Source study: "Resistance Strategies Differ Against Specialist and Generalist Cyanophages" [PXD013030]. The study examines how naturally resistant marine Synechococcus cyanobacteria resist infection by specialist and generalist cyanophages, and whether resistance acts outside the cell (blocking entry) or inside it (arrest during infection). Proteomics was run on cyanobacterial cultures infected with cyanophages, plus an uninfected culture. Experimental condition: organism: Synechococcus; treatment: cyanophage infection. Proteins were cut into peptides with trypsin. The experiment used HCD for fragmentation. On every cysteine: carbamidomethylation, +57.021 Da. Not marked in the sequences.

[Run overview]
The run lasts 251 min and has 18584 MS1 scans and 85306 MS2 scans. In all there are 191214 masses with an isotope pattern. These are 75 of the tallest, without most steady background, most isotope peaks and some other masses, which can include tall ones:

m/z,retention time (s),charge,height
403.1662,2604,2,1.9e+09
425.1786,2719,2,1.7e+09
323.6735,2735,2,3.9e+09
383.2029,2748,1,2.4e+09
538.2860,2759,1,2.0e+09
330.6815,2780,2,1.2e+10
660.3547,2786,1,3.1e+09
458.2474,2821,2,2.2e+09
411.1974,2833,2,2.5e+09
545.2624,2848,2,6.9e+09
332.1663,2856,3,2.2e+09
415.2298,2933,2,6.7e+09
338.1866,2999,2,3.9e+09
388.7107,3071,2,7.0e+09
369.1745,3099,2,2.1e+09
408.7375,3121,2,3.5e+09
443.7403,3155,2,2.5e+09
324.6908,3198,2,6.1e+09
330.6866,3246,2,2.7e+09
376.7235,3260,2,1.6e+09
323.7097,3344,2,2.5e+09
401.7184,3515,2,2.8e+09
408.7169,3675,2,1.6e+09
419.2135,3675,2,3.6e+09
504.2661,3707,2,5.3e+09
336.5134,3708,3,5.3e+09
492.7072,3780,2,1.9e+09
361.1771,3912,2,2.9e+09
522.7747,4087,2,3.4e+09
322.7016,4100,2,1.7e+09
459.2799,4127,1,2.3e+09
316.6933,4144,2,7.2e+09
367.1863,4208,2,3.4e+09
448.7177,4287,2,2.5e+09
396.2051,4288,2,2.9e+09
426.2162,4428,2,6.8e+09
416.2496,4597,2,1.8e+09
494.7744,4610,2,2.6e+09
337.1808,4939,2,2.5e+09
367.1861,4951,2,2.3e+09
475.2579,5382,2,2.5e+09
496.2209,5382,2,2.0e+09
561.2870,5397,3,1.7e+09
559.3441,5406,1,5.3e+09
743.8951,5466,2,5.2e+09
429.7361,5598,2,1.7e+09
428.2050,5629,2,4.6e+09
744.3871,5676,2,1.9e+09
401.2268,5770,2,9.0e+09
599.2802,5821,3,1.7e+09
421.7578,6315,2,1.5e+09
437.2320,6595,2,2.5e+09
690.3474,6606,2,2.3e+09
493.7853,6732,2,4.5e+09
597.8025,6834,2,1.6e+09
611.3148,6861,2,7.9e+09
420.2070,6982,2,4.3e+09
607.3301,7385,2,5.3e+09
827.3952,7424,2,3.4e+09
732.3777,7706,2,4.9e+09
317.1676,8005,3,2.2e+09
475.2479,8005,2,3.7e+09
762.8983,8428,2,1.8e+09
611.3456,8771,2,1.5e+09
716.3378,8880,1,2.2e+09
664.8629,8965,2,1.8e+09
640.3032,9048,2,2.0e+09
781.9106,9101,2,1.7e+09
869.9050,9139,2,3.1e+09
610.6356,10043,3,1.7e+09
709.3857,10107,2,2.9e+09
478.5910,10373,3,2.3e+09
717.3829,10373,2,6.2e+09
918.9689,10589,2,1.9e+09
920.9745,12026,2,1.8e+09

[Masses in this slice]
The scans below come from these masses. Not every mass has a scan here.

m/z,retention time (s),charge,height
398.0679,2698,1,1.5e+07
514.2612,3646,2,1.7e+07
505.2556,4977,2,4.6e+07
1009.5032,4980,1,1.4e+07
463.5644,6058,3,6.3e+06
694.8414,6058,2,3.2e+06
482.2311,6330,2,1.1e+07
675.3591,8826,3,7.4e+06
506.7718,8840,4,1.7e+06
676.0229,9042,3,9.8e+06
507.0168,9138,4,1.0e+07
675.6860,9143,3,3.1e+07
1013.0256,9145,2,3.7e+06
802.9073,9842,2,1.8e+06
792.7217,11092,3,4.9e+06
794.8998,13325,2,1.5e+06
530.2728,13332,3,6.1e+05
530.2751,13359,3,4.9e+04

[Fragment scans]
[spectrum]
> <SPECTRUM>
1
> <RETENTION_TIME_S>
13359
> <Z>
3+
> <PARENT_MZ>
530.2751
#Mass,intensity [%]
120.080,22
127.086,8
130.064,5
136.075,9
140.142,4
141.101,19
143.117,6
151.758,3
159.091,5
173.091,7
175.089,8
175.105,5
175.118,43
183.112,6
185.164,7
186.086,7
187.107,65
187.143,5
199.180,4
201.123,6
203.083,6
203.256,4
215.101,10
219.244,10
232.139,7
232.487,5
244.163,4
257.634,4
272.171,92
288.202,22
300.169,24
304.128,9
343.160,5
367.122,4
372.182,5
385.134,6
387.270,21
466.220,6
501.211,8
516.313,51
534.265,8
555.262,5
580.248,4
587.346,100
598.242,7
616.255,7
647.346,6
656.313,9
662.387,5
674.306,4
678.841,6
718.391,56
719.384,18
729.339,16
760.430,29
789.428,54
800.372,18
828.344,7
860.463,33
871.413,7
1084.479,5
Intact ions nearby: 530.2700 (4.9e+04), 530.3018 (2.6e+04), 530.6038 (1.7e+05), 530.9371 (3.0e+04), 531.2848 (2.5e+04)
Interpreted peaks: y1 = 175.118; y2 = 288.202; y3 = 387.270; y4 = 516.313; y5 = 587.346; y6 = 718.391; y7 = 789.428; y8 = 860.463; b2 = 215.101; b3 = 343.160; b6 = 616.255; b7 = 729.339; b8 = 800.372; b9 = 871.413; y13-H2O^2 = 678.841; b6-H2O = 598.242; a2 = 187.107; internal-AM-CO = 175.089; internal-QG = 186.086; internal-AM = 203.083
Sequences that fit:
1. DVQGSELAAMAEVLR, 0.90

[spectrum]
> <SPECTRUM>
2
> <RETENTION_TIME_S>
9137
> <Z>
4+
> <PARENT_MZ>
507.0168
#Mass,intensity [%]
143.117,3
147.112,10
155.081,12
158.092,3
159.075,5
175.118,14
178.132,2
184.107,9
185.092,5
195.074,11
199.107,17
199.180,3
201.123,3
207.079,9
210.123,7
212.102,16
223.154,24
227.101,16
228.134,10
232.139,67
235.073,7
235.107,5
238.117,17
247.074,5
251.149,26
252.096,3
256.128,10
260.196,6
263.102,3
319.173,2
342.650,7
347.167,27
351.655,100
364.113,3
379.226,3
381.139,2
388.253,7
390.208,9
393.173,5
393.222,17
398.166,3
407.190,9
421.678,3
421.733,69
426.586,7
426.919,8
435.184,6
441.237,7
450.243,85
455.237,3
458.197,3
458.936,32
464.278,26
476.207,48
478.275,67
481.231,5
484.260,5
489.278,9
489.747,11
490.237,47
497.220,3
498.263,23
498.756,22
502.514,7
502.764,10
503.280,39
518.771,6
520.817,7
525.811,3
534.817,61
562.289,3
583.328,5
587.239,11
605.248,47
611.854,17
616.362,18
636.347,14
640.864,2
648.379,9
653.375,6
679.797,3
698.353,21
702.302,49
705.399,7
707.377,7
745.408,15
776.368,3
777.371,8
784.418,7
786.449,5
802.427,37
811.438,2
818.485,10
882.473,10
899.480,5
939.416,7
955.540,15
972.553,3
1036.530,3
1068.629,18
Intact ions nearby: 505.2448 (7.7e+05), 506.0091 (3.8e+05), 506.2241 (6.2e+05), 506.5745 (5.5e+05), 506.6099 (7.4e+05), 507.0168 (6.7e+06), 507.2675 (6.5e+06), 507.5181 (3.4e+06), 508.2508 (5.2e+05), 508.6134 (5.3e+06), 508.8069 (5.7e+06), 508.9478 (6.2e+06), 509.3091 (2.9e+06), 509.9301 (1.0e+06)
Interpreted peaks: y1 = 175.118; y2 = 232.139; y3 = 347.167; y4 = 476.207; y5 = 605.248; y6 = 702.302; y6^2 = 351.655; b2 = 251.149; b4 = 478.275; b6 = 648.379; b7^2 = 393.222; b8^2 = 421.733; b9 = 955.540; b10 = 1068.629; b10^2 = 534.817; b12^2 = 611.854; y1-NH3 = 158.092; y4-H2O = 458.197; y5-H2O = 587.239; y6-H2O^2 = 342.650; y7-H2O^2 = 393.173; y9-H2O = 939.416; b10-H2O^2 = 525.811; b13-H2O^2 = 653.375; a2 = 223.154; p-H2O^4 = 502.514; p-NH3^4 = 502.764; internal-PG = 155.081; internal-GT = 159.075; internal-TP = 199.107; internal-PE = 227.101; internal-LN = 228.134; internal-PGT-H2O = 238.117; internal-PGT = 256.128
Sequences that fit:
1. HILNLGHGILPGTPEEN[Deamidated]GR, 0.99

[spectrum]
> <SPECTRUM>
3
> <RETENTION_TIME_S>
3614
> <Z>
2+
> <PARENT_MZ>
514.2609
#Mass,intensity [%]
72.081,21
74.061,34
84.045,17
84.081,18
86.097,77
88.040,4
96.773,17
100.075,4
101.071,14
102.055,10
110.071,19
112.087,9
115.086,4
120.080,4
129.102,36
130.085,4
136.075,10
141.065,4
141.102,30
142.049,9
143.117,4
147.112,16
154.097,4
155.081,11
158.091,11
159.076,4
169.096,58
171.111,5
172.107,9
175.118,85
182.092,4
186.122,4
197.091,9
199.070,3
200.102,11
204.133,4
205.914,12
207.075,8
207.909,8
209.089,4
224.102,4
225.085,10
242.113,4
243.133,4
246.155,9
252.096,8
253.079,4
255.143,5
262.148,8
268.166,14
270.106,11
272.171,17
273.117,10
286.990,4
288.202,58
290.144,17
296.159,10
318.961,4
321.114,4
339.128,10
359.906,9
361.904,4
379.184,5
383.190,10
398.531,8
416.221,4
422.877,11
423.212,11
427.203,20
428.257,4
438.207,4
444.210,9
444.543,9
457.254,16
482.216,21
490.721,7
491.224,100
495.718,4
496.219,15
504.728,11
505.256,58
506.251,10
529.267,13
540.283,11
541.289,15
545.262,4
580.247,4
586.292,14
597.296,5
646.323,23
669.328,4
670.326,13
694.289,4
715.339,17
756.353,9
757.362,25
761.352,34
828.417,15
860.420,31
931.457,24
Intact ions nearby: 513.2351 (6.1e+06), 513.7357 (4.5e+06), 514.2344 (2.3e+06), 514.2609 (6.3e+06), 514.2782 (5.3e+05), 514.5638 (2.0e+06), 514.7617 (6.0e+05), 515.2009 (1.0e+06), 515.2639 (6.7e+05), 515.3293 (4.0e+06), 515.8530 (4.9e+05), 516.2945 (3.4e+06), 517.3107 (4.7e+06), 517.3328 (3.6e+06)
Interpreted peaks: y1 = 175.118; y2 = 272.171; y4 = 457.254; y5 = 586.292; y6 = 715.339; y7 = 828.417; b2 = 200.102; b7 = 756.353; y1-NH3 = 158.091; y2-NH3 = 255.143; b2-H2O = 182.092; b3-NH3 = 296.159; a1 = 101.071; a2 = 172.107; p-H2O^2 = 505.256; immonium E-H2O = 84.045; immonium L/I = 86.097; immonium E = 102.055; immonium R-NH3 = 112.087
Sequences that fit:
1. QALEQ[Deamidated]GQPR, 0.98

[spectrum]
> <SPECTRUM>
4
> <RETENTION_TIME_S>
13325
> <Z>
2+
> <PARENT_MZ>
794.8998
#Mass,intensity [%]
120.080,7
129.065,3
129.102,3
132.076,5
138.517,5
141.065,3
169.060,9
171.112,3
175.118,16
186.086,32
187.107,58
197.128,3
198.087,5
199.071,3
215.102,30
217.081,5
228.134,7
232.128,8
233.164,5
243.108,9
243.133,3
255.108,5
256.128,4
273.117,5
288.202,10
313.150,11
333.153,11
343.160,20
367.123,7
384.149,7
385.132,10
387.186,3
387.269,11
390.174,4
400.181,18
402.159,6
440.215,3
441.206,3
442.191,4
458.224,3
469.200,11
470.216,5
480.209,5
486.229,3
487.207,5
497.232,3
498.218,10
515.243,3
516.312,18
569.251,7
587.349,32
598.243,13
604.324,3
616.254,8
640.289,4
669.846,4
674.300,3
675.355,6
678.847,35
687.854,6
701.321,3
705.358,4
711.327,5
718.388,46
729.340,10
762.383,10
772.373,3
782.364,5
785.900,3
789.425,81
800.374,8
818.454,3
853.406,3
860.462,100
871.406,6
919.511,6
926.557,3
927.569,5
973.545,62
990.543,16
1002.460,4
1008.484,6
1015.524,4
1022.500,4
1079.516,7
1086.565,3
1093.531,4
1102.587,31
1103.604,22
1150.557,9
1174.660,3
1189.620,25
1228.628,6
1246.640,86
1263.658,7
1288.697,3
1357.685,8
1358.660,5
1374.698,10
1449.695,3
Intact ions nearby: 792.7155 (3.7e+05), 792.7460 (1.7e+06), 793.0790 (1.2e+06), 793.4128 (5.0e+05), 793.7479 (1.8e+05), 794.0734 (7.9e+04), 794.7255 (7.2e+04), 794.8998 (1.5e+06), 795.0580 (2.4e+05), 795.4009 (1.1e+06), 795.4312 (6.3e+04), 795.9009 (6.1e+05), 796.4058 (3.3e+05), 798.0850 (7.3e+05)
Same neutral mass as scan 1, at another charge. Recurring here: that scan's y1, y2, y3, y4, y5, y6, y7 and y8.
Interpreted peaks: y1 = 175.118; y2 = 288.202; y3 = 387.269; y4 = 516.312; y5 = 587.349; y6 = 718.388; y7 = 789.425; y8 = 860.462; y9 = 973.545; y10 = 1102.587; y11 = 1189.620; y12 = 1246.640; y13 = 1374.698; y13^2 = 687.854; b2 = 215.102; b3 = 343.160; b4 = 400.181; b5 = 487.207; b6 = 616.254; b7 = 729.340; b8 = 800.374; b9 = 871.406; b10 = 1002.460; y12-H2O = 1228.628; y13-H2O^2 = 678.847; b5-H2O = 469.200; b6-H2O = 598.243; b7-H2O = 711.327; b8-H2O = 782.364; b9-H2O = 853.406; a2 = 187.107; p-H2O^2 = 785.900; internal-QG = 186.086; internal-SE-H2O = 199.071; internal-SE = 217.081; internal-VQ = 228.134; internal-EL = 243.133; internal-QGS-H2O = 255.108; internal-QGS = 273.117; internal-GSEL = 387.186; internal-QGSE = 402.159
Sequences that fit:
1. DVQGSELAAMAEVLR, 0.99

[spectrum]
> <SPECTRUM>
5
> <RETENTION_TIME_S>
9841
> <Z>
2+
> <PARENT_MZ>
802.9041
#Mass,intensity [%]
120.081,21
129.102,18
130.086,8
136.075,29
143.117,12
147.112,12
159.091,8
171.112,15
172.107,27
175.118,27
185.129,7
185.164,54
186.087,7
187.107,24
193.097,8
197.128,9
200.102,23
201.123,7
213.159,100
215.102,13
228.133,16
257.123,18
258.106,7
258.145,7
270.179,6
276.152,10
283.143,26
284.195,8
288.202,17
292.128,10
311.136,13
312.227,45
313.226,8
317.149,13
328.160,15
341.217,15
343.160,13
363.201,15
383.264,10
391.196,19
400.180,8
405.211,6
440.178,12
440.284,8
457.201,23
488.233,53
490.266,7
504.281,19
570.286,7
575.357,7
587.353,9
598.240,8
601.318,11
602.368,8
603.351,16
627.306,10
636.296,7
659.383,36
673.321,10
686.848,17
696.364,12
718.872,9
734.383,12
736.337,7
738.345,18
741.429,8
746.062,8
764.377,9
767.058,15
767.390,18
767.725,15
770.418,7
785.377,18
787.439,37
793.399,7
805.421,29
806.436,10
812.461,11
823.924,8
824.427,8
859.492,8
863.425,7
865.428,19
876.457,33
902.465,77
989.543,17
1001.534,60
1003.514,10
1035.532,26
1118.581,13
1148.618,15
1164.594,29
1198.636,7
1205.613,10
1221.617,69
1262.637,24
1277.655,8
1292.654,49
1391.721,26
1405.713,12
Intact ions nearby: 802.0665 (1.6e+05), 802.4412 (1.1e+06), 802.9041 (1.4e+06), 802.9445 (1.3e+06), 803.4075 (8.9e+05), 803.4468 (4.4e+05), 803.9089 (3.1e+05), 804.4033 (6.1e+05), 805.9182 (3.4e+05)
Relative to scan 1, the neutral mass is about 15.99 Da heavier. Shared peaks include that scan's b2, b3, y1, y2 and y5. Shifted by that mass: scan 1's y6 to 734.383, y7 to 805.421, y8 to 876.457.
Interpreted peaks: y1 = 175.118; y2 = 288.202; y5 = 587.353; y6 = 734.383; y7 = 805.421; y8 = 876.457; y9 = 989.543; y10 = 1118.581; y11 = 1205.613; y12 = 1262.637; b2 = 215.102; b3 = 343.160; b4 = 400.180; y8-CH4SO = 812.461; y12-CH4SO = 1198.636; y13-H2O^2 = 686.848; b6-H2O = 598.240; a2 = 187.107
Sequences that fit:
1. DVQGSELAAM[Oxidation]AEVLR, 0.90

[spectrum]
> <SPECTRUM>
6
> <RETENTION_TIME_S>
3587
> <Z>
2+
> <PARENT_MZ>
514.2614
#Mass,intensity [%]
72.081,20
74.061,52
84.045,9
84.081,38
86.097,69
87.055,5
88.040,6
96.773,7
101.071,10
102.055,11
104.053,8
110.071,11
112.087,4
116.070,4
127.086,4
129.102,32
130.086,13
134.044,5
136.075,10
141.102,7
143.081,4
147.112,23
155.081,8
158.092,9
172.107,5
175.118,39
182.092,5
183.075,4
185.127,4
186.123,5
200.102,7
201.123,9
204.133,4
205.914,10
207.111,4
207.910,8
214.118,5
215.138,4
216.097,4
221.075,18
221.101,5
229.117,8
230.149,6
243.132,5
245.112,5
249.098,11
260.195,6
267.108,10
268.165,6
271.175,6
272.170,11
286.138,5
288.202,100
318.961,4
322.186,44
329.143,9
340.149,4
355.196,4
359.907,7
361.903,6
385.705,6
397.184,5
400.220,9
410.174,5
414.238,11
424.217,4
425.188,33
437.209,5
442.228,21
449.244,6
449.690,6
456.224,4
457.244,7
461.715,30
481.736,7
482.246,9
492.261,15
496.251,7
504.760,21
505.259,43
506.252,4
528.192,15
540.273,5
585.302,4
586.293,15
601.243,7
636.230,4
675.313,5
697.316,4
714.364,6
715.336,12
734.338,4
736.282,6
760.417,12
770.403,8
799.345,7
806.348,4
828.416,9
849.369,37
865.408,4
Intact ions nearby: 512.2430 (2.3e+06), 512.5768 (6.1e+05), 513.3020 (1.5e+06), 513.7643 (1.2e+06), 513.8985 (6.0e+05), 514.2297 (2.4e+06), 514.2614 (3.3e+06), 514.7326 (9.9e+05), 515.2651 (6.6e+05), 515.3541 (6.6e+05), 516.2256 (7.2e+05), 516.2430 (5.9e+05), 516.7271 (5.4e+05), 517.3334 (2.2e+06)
Same precursor as scan 3 and at about the same time. Recurring here: scan 3's b2, y1, y2, y5, y6 and y7.
Interpreted peaks: y1 = 175.118; y2 = 272.170; y5 = 586.293; y6 = 715.336; y7 = 828.416; b2 = 200.102; b4 = 442.228; y1-NH3 = 158.092; b2-H2O = 182.092; b2-NH3 = 183.075; b4-H2O = 424.217; a1 = 101.071; a2 = 172.107; p-H2O^2 = 505.259; immonium E-H2O = 84.045; immonium L/I = 86.097; immonium E = 102.055; immonium R-NH3 = 112.087
Sequences that fit:
1. QALEQ[Deamidated]GQPR, 0.75
2. QALEQGQ[Deamidated]PR, 0.10
Localization is not certain.

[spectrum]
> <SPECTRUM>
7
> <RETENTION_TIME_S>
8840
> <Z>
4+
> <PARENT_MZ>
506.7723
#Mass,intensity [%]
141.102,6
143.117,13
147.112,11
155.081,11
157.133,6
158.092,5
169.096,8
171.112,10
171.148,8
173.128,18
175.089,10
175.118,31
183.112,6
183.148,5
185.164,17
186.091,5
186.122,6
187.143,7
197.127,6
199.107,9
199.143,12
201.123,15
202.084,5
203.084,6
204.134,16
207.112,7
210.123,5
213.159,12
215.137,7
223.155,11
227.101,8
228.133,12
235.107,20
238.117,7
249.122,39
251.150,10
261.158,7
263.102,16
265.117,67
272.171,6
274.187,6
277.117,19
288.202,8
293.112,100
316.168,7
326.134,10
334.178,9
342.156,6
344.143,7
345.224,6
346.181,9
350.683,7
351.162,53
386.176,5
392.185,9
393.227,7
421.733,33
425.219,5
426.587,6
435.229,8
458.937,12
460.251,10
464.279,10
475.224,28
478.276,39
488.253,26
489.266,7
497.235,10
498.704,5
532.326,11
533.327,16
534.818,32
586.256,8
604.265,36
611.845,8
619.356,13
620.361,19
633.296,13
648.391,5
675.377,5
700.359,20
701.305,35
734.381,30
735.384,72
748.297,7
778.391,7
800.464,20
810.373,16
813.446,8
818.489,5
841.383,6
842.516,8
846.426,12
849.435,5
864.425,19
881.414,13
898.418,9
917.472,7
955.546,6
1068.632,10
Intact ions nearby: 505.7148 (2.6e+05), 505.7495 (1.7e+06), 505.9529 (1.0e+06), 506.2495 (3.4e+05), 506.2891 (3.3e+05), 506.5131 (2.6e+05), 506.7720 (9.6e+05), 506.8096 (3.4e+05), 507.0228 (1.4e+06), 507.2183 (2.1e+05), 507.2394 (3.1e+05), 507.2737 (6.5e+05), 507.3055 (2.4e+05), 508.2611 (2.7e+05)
Compared with scan 2, this peptide measures about 0.98 Da lighter. Recurring here: that scan's b6, b7^2, b8^2, b9, b10, b10^2, b12^2 and y1. Moved by the same mass, divided by the ion's charge: that scan's y3 to 346.181, y4 to 475.224, y5 to 604.265, y6^2 to 351.162.
Interpreted peaks: y1 = 175.118; y3 = 346.181; y4 = 475.224; y4^2 = 238.117; y5 = 604.265; y6^2 = 351.162; b2 = 251.150; b4 = 478.276; b6 = 648.391; b7^2 = 393.227; b8^2 = 421.733; b9 = 955.546; b10 = 1068.632; b10^2 = 534.818; b12^2 = 611.845; y1-NH3 = 158.092; y5-H2O = 586.256; y6-H2O^2 = 342.156; y8-H2O = 841.383; a2 = 223.155
Sequences that fit:
1. HILNLGHGILPGTPEENGR, 0.99

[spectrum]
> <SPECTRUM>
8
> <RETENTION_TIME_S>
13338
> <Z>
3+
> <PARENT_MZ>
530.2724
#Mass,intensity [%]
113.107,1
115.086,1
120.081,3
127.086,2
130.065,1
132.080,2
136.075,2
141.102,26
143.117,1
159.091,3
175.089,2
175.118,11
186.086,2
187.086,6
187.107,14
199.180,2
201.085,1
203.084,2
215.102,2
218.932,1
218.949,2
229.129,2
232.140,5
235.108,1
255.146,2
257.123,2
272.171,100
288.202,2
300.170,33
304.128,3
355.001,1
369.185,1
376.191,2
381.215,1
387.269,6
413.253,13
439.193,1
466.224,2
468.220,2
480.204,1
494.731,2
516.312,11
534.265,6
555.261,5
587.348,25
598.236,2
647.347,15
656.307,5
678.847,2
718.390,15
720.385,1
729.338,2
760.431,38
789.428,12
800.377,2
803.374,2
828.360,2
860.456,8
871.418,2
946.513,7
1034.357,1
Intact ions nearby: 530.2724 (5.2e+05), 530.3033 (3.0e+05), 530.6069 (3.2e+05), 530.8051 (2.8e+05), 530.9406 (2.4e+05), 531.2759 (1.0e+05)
Same precursor as scan 1 and at about the same time. The peaks in common include that scan's y1, y2, y3, y4, y5, y6, y7 and y8.
Interpreted peaks: y1 = 175.118; y2 = 288.202; y3 = 387.269; y4 = 516.312; y5 = 587.348; y6 = 718.390; y7 = 789.428; y8 = 860.456; b2 = 215.102; b7 = 729.338; b8 = 800.377; b9 = 871.418; y13-H2O^2 = 678.847; a2 = 187.107
Sequences that fit:
1. DVQGSELAAMAEVLR, 0.99

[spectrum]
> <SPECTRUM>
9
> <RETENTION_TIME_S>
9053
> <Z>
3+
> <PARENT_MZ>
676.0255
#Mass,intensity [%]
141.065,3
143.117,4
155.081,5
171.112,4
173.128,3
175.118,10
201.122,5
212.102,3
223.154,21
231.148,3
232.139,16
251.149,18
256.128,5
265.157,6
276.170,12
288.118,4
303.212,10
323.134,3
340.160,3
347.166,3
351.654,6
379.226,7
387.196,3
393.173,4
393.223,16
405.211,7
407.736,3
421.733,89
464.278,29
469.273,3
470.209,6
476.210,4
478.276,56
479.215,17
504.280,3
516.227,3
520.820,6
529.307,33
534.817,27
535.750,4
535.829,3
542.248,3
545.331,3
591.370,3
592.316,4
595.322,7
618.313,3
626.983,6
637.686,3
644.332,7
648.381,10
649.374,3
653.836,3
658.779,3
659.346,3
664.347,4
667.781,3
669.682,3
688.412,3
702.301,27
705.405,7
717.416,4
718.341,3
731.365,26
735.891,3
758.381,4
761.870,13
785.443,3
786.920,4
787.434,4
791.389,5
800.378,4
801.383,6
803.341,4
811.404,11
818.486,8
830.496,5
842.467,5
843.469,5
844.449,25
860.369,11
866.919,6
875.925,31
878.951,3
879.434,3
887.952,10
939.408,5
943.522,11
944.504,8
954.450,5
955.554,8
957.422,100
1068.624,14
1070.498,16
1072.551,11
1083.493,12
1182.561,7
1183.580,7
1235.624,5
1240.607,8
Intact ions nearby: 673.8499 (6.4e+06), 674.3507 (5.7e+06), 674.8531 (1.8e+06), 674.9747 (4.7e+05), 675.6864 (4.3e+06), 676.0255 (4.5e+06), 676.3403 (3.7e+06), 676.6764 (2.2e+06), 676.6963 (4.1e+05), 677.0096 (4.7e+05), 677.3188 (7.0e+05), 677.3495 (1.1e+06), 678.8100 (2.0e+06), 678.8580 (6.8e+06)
Interpreted peaks: y1 = 175.118; y2 = 232.139; y3 = 347.166; y4 = 476.210; y6 = 702.301; y6^2 = 351.654; y7 = 803.341; y8 = 860.369; y9 = 957.422; y9^2 = 479.215; y10 = 1070.498; y11 = 1183.580; y12 = 1240.607; y17^2 = 887.952; y18^2 = 944.504; b2 = 251.149; b4 = 478.276; b6 = 648.381; b7 = 785.443; b7^2 = 393.223; b8 = 842.467; b8^2 = 421.733; b10 = 1068.624; b10^2 = 534.817; y7-H2O^2 = 393.173; y9-H2O = 939.408; y9-H2O^2 = 470.209; y17-H2O^2 = 878.951; y17-NH3^2 = 879.434; b9-H2O^2 = 469.273; a2 = 223.154; p-H2O^3 = 669.682; internal-LG-CO = 143.117; internal-PG = 155.081; internal-LG = 171.112; internal-PGT = 256.128; b8 M+1 = 843.469
Sequences that fit:
1. HILNLGHGILPGTPEEN[Deamidated]GR with an M+1 precursor, 0.90

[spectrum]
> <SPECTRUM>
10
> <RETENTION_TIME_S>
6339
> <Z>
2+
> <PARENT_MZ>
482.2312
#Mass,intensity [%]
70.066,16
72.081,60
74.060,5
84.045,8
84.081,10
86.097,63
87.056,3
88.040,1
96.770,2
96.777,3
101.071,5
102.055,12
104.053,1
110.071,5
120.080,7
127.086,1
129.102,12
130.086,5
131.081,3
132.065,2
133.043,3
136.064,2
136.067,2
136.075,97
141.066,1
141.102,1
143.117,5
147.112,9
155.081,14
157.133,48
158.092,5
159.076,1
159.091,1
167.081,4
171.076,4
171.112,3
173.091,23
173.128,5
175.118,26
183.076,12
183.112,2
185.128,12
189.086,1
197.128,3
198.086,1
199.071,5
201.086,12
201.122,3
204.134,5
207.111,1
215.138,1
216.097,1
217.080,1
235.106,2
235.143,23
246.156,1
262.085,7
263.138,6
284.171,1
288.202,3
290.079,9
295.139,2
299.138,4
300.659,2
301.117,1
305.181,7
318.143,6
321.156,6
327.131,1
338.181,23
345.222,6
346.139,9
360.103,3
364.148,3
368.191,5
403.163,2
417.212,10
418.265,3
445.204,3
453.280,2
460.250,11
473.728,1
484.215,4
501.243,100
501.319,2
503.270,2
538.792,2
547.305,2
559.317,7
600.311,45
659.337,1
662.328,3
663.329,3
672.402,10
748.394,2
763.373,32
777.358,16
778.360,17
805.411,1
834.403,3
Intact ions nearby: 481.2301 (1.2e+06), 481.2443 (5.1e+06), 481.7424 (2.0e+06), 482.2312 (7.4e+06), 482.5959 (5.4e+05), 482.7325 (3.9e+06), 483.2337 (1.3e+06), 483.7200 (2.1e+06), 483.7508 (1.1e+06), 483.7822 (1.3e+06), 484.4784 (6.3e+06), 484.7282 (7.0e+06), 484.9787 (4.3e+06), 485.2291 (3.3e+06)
Interpreted peaks: y1 = 175.118; y2 = 338.181; y3 = 501.243; y4 = 600.311; y4^2 = 300.659; y5 = 763.373; y6 = 834.403; b2 = 201.086; b3 = 364.148; y1-NH3 = 158.092; y2-NH3 = 321.156; y3-NH3 = 484.215; b2-H2O = 183.076; b3-H2O = 346.139; b4-H2O = 445.204; a1 = 102.055; a2 = 173.091; internal-AY-CO = 207.111; internal-AY = 235.106; internal-YV-CO = 235.143; internal-YV = 263.138; internal-YY-CO = 299.138; internal-YY = 327.131; immonium V = 72.081; immonium E-H2O = 84.045; immonium Y = 136.075
Sequences that fit:
1. EAYVYYR, 0.99

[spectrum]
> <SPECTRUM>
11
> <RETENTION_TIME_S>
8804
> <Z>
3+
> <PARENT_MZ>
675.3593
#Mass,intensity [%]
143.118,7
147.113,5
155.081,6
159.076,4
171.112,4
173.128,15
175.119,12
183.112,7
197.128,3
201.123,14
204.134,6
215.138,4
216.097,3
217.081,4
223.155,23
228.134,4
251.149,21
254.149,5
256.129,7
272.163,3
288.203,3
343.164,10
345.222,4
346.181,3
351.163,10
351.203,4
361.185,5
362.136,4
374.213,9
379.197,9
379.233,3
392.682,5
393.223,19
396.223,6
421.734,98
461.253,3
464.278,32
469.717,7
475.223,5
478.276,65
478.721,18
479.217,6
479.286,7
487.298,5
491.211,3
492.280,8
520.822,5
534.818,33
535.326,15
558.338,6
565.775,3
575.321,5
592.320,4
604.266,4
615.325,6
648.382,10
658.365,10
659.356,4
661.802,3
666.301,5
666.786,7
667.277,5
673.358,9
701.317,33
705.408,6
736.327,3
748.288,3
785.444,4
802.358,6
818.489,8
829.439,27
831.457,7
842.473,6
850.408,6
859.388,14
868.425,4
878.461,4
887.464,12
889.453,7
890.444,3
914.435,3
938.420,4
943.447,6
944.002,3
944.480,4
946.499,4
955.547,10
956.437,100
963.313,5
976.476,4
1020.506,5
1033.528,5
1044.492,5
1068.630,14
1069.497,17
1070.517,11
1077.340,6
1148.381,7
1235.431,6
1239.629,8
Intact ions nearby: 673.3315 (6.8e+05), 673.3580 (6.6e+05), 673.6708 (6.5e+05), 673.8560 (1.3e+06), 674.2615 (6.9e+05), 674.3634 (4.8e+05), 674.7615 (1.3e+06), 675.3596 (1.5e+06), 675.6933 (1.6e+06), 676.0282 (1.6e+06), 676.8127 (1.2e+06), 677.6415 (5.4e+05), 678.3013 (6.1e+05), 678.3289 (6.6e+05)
The same neutral mass as scan 7, in a different charge state. The peaks in common include scan 7's b9, b10, b10^2, y1, y3, y4, y5 and y6^2.
Interpreted peaks: y1 = 175.119; y3 = 346.181; y4 = 475.223; y5 = 604.266; y6 = 701.317; y6^2 = 351.163; y8 = 859.388; y9 = 956.437; y9^2 = 478.721; y12 = 1239.629; y17^2 = 887.464; y18^2 = 944.002; b2 = 251.149; b4 = 478.276; b6 = 648.382; b7 = 785.444; b7^2 = 393.223; b8^2 = 421.734; b9 = 955.547; b10 = 1068.630; b10^2 = 534.818; y7-H2O^2 = 392.682; y9-H2O^2 = 469.717; y17-H2O^2 = 878.461; b4-NH3 = 461.253; a2 = 223.155; internal-LG-CO = 143.118; internal-PG = 155.081; internal-GT = 159.076; internal-LG = 171.112; internal-LN = 228.134; internal-PGT = 256.129
Sequences that fit:
1. HILNLGHGILPGTPEENGR, 0.99

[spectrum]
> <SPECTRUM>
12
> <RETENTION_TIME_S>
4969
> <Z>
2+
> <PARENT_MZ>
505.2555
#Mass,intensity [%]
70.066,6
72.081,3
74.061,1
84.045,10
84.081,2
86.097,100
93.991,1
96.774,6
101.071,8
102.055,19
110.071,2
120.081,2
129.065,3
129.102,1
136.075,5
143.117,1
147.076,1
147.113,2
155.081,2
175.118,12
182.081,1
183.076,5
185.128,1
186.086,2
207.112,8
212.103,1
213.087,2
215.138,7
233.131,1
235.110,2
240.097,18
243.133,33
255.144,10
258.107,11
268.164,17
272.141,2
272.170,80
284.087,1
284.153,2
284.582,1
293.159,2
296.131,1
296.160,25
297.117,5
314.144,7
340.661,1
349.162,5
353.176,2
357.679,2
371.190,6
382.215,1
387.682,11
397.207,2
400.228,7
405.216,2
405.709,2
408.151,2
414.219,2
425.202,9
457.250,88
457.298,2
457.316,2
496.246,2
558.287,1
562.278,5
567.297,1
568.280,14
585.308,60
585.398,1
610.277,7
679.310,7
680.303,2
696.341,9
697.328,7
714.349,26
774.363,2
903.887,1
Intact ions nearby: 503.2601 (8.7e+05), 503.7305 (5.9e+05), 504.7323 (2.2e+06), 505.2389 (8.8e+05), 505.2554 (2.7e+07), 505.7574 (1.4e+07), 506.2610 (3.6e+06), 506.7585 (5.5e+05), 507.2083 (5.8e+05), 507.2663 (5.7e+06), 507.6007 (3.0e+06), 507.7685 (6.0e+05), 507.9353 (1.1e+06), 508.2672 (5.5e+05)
Against scan 3, this peptide measures about 18.01 Da lighter. The peaks in common include scan 3's y1, y2 and y4.
Interpreted peaks: y1 = 175.118; y2 = 272.170; y3 = 400.228; y4 = 457.250; y5 = 585.308; y5^2 = 293.159; y6 = 714.349; y6^2 = 357.679; y7^2 = 414.219; b2 = 183.076; b3 = 296.160; b4 = 425.202; b6 = 610.277; y2-NH3 = 255.144; y3-H2O = 382.215; y5-NH3 = 568.280; y6-H2O = 696.341; y6-NH3 = 697.328; y6-NH3^2 = 349.162; y7-H2O^2 = 405.216; y7-NH3^2 = 405.709; a1 = 84.045; a2 = 155.081; a3 = 268.164; a4 = 397.207; p-H2O^2 = 496.246; internal-AL = 185.128; internal-QG = 186.086; internal-LE-CO = 215.138; internal-EQ-H2O = 240.097; internal-LE = 243.133; internal-EQ = 258.107; internal-QGQ = 314.144; internal-LEQ = 371.190; immonium P = 70.066; immonium L/I = 86.097; immonium Q = 101.071; immonium E = 102.055
Sequences that fit:
1. [Gln->pyro-Glu]-QALEQGQPR, 0.99

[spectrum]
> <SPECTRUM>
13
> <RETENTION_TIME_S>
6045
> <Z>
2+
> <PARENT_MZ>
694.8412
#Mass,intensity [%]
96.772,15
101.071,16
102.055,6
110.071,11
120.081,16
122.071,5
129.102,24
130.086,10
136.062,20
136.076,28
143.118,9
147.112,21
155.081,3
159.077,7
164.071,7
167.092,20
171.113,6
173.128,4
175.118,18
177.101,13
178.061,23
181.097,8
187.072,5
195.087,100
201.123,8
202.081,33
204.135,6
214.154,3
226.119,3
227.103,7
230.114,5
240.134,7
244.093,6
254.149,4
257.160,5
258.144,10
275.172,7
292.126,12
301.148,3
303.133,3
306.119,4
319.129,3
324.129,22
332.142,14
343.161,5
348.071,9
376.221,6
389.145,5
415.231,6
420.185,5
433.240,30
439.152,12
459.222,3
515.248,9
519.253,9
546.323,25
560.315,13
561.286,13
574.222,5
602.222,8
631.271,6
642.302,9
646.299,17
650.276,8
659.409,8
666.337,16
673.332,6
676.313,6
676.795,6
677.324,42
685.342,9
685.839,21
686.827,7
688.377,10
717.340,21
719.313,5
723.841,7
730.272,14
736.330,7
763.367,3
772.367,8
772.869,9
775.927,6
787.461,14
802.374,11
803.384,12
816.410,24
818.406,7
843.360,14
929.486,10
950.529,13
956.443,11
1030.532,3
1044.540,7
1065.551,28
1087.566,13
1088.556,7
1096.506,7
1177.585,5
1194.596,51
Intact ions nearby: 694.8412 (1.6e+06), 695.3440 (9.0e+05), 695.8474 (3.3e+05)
Interpreted peaks: y1 = 147.112; y2 = 275.172; y3 = 376.221; y4 = 433.240; y5 = 546.323; y6 = 659.409; y7 = 787.461; y8 = 950.529; y9 = 1065.551; y10 = 1194.596; y11^2 = 666.337; b2 = 195.087; b3 = 324.129; b4 = 439.152; b5 = 602.222; b6 = 730.272; b7 = 843.360; b8 = 956.443; y1-H2O = 129.102; y1-NH3 = 130.086; y2-H2O = 257.160; y2-NH3 = 258.144; y4-H2O = 415.231; y10-NH3 = 1177.585; b3-H2O = 306.119; b10-H2O = 1096.506; a2 = 167.092; a5 = 574.222; p-H2O^2 = 685.839; internal-LG-CO = 143.118; internal-GT = 159.077; internal-LG = 171.113; internal-TQ = 230.114; internal-YQ = 292.126; immonium Q = 101.071; immonium E = 102.055; immonium H = 110.071; immonium Y = 136.076
Sequences that fit:
1. GHEDYQILGTQK, 0.99

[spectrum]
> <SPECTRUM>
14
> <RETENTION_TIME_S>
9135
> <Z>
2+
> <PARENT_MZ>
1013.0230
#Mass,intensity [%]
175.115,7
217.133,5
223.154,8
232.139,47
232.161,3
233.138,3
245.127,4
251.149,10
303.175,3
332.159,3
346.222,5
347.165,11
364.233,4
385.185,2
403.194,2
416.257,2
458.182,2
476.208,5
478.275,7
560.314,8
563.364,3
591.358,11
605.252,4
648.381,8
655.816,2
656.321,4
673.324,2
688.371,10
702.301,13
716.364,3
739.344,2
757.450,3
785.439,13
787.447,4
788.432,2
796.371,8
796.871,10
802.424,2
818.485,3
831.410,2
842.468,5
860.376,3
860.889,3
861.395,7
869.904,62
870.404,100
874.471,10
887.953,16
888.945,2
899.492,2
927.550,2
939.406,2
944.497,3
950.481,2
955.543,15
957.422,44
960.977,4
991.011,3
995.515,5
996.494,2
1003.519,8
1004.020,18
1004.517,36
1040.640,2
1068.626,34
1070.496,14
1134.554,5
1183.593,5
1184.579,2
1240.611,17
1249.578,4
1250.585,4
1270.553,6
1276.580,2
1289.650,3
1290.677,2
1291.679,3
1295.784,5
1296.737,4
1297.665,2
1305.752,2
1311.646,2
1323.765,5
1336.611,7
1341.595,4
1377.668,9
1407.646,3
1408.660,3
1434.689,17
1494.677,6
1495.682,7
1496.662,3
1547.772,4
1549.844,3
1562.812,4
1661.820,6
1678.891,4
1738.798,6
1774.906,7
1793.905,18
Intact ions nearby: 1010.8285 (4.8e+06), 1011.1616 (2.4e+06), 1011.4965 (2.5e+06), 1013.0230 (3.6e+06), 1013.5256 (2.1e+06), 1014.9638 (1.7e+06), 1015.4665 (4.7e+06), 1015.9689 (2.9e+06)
The same neutral mass as scan 2, in a different charge state and at about the same time. Recurring here: scan 2's b6, b9, b10, y2, y3, y4, y5 and y6.
Interpreted peaks: y2 = 232.139; y3 = 347.165; y4 = 476.208; y5 = 605.252; y6 = 702.301; y8 = 860.376; y9 = 957.422; y10 = 1070.496; y11 = 1183.593; y12 = 1240.611; y13 = 1377.668; y14 = 1434.689; y15 = 1547.772; y16 = 1661.820; y16^2 = 831.410; y17 = 1774.906; y17^2 = 887.953; y18^2 = 944.497; b2 = 251.149; b3 = 364.233; b4 = 478.275; b5 = 591.358; b6 = 648.381; b7 = 785.439; b8 = 842.468; b9 = 955.543; b10 = 1068.626; b15 = 1549.844; b16 = 1678.891; b17 = 1793.905; y9-H2O = 939.406; b2-H2O = 233.138; b3-H2O = 346.222; b17-NH3^2 = 888.945; a2 = 223.154; a5 = 563.364; a9 = 927.550; p-H2O^2 = 1004.020; p-NH3^2 = 1004.517
Sequences that fit:
1. HILNLGHGILPGTPEEN[Deamidated]GR, 0.99

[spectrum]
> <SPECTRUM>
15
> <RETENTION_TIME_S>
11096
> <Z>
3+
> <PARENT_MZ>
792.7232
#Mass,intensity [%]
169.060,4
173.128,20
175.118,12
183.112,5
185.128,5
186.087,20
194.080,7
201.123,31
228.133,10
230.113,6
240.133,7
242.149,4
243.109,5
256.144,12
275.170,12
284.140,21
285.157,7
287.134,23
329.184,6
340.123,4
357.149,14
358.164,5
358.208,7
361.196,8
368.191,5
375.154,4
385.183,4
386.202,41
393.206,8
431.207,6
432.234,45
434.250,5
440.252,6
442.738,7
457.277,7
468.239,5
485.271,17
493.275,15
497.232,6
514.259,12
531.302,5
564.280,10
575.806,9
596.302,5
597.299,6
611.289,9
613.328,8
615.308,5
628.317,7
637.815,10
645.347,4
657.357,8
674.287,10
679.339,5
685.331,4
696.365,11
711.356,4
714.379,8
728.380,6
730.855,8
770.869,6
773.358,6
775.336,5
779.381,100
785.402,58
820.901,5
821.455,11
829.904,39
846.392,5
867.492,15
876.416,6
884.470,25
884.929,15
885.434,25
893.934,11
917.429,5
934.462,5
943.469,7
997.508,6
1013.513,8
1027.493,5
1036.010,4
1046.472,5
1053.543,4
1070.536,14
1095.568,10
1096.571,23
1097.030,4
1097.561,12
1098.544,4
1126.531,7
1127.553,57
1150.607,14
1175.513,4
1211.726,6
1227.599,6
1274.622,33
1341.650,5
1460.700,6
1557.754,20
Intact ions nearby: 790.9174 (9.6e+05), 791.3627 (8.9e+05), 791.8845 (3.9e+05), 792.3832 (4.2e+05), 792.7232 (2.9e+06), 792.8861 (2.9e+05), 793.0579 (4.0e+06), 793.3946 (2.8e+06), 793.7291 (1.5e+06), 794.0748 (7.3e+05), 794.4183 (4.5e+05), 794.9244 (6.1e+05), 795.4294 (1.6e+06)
Interpreted peaks: -
Sequences that fit: no peptide assigned

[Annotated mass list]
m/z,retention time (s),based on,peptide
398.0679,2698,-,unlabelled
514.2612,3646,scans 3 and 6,QALEQ[Deamidated]GQPR
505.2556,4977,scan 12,[Gln->pyro-Glu]-QALEQGQPR
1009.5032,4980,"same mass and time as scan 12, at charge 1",[Gln->pyro-Glu]-QALEQGQPR
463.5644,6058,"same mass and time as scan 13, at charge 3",GHEDYQILGTQK
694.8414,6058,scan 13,GHEDYQILGTQK
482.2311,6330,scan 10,EAYVYYR
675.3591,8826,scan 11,HILNLGHGILPGTPEENGR
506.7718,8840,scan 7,HILNLGHGILPGTPEENGR
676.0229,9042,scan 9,HILNLGHGILPGTPEEN[Deamidated]GR with an M+1 precursor
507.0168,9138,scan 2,HILNLGHGILPGTPEEN[Deamidated]GR
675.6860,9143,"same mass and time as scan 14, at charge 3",HILNLGHGILPGTPEEN[Deamidated]GR
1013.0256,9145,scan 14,HILNLGHGILPGTPEEN[Deamidated]GR
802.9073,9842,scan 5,DVQGSELAAM[Oxidation]AEVLR
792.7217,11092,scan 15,unlabelled
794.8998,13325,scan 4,DVQGSELAAMAEVLR
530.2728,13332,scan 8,DVQGSELAAMAEVLR
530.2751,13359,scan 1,DVQGSELAAMAEVLR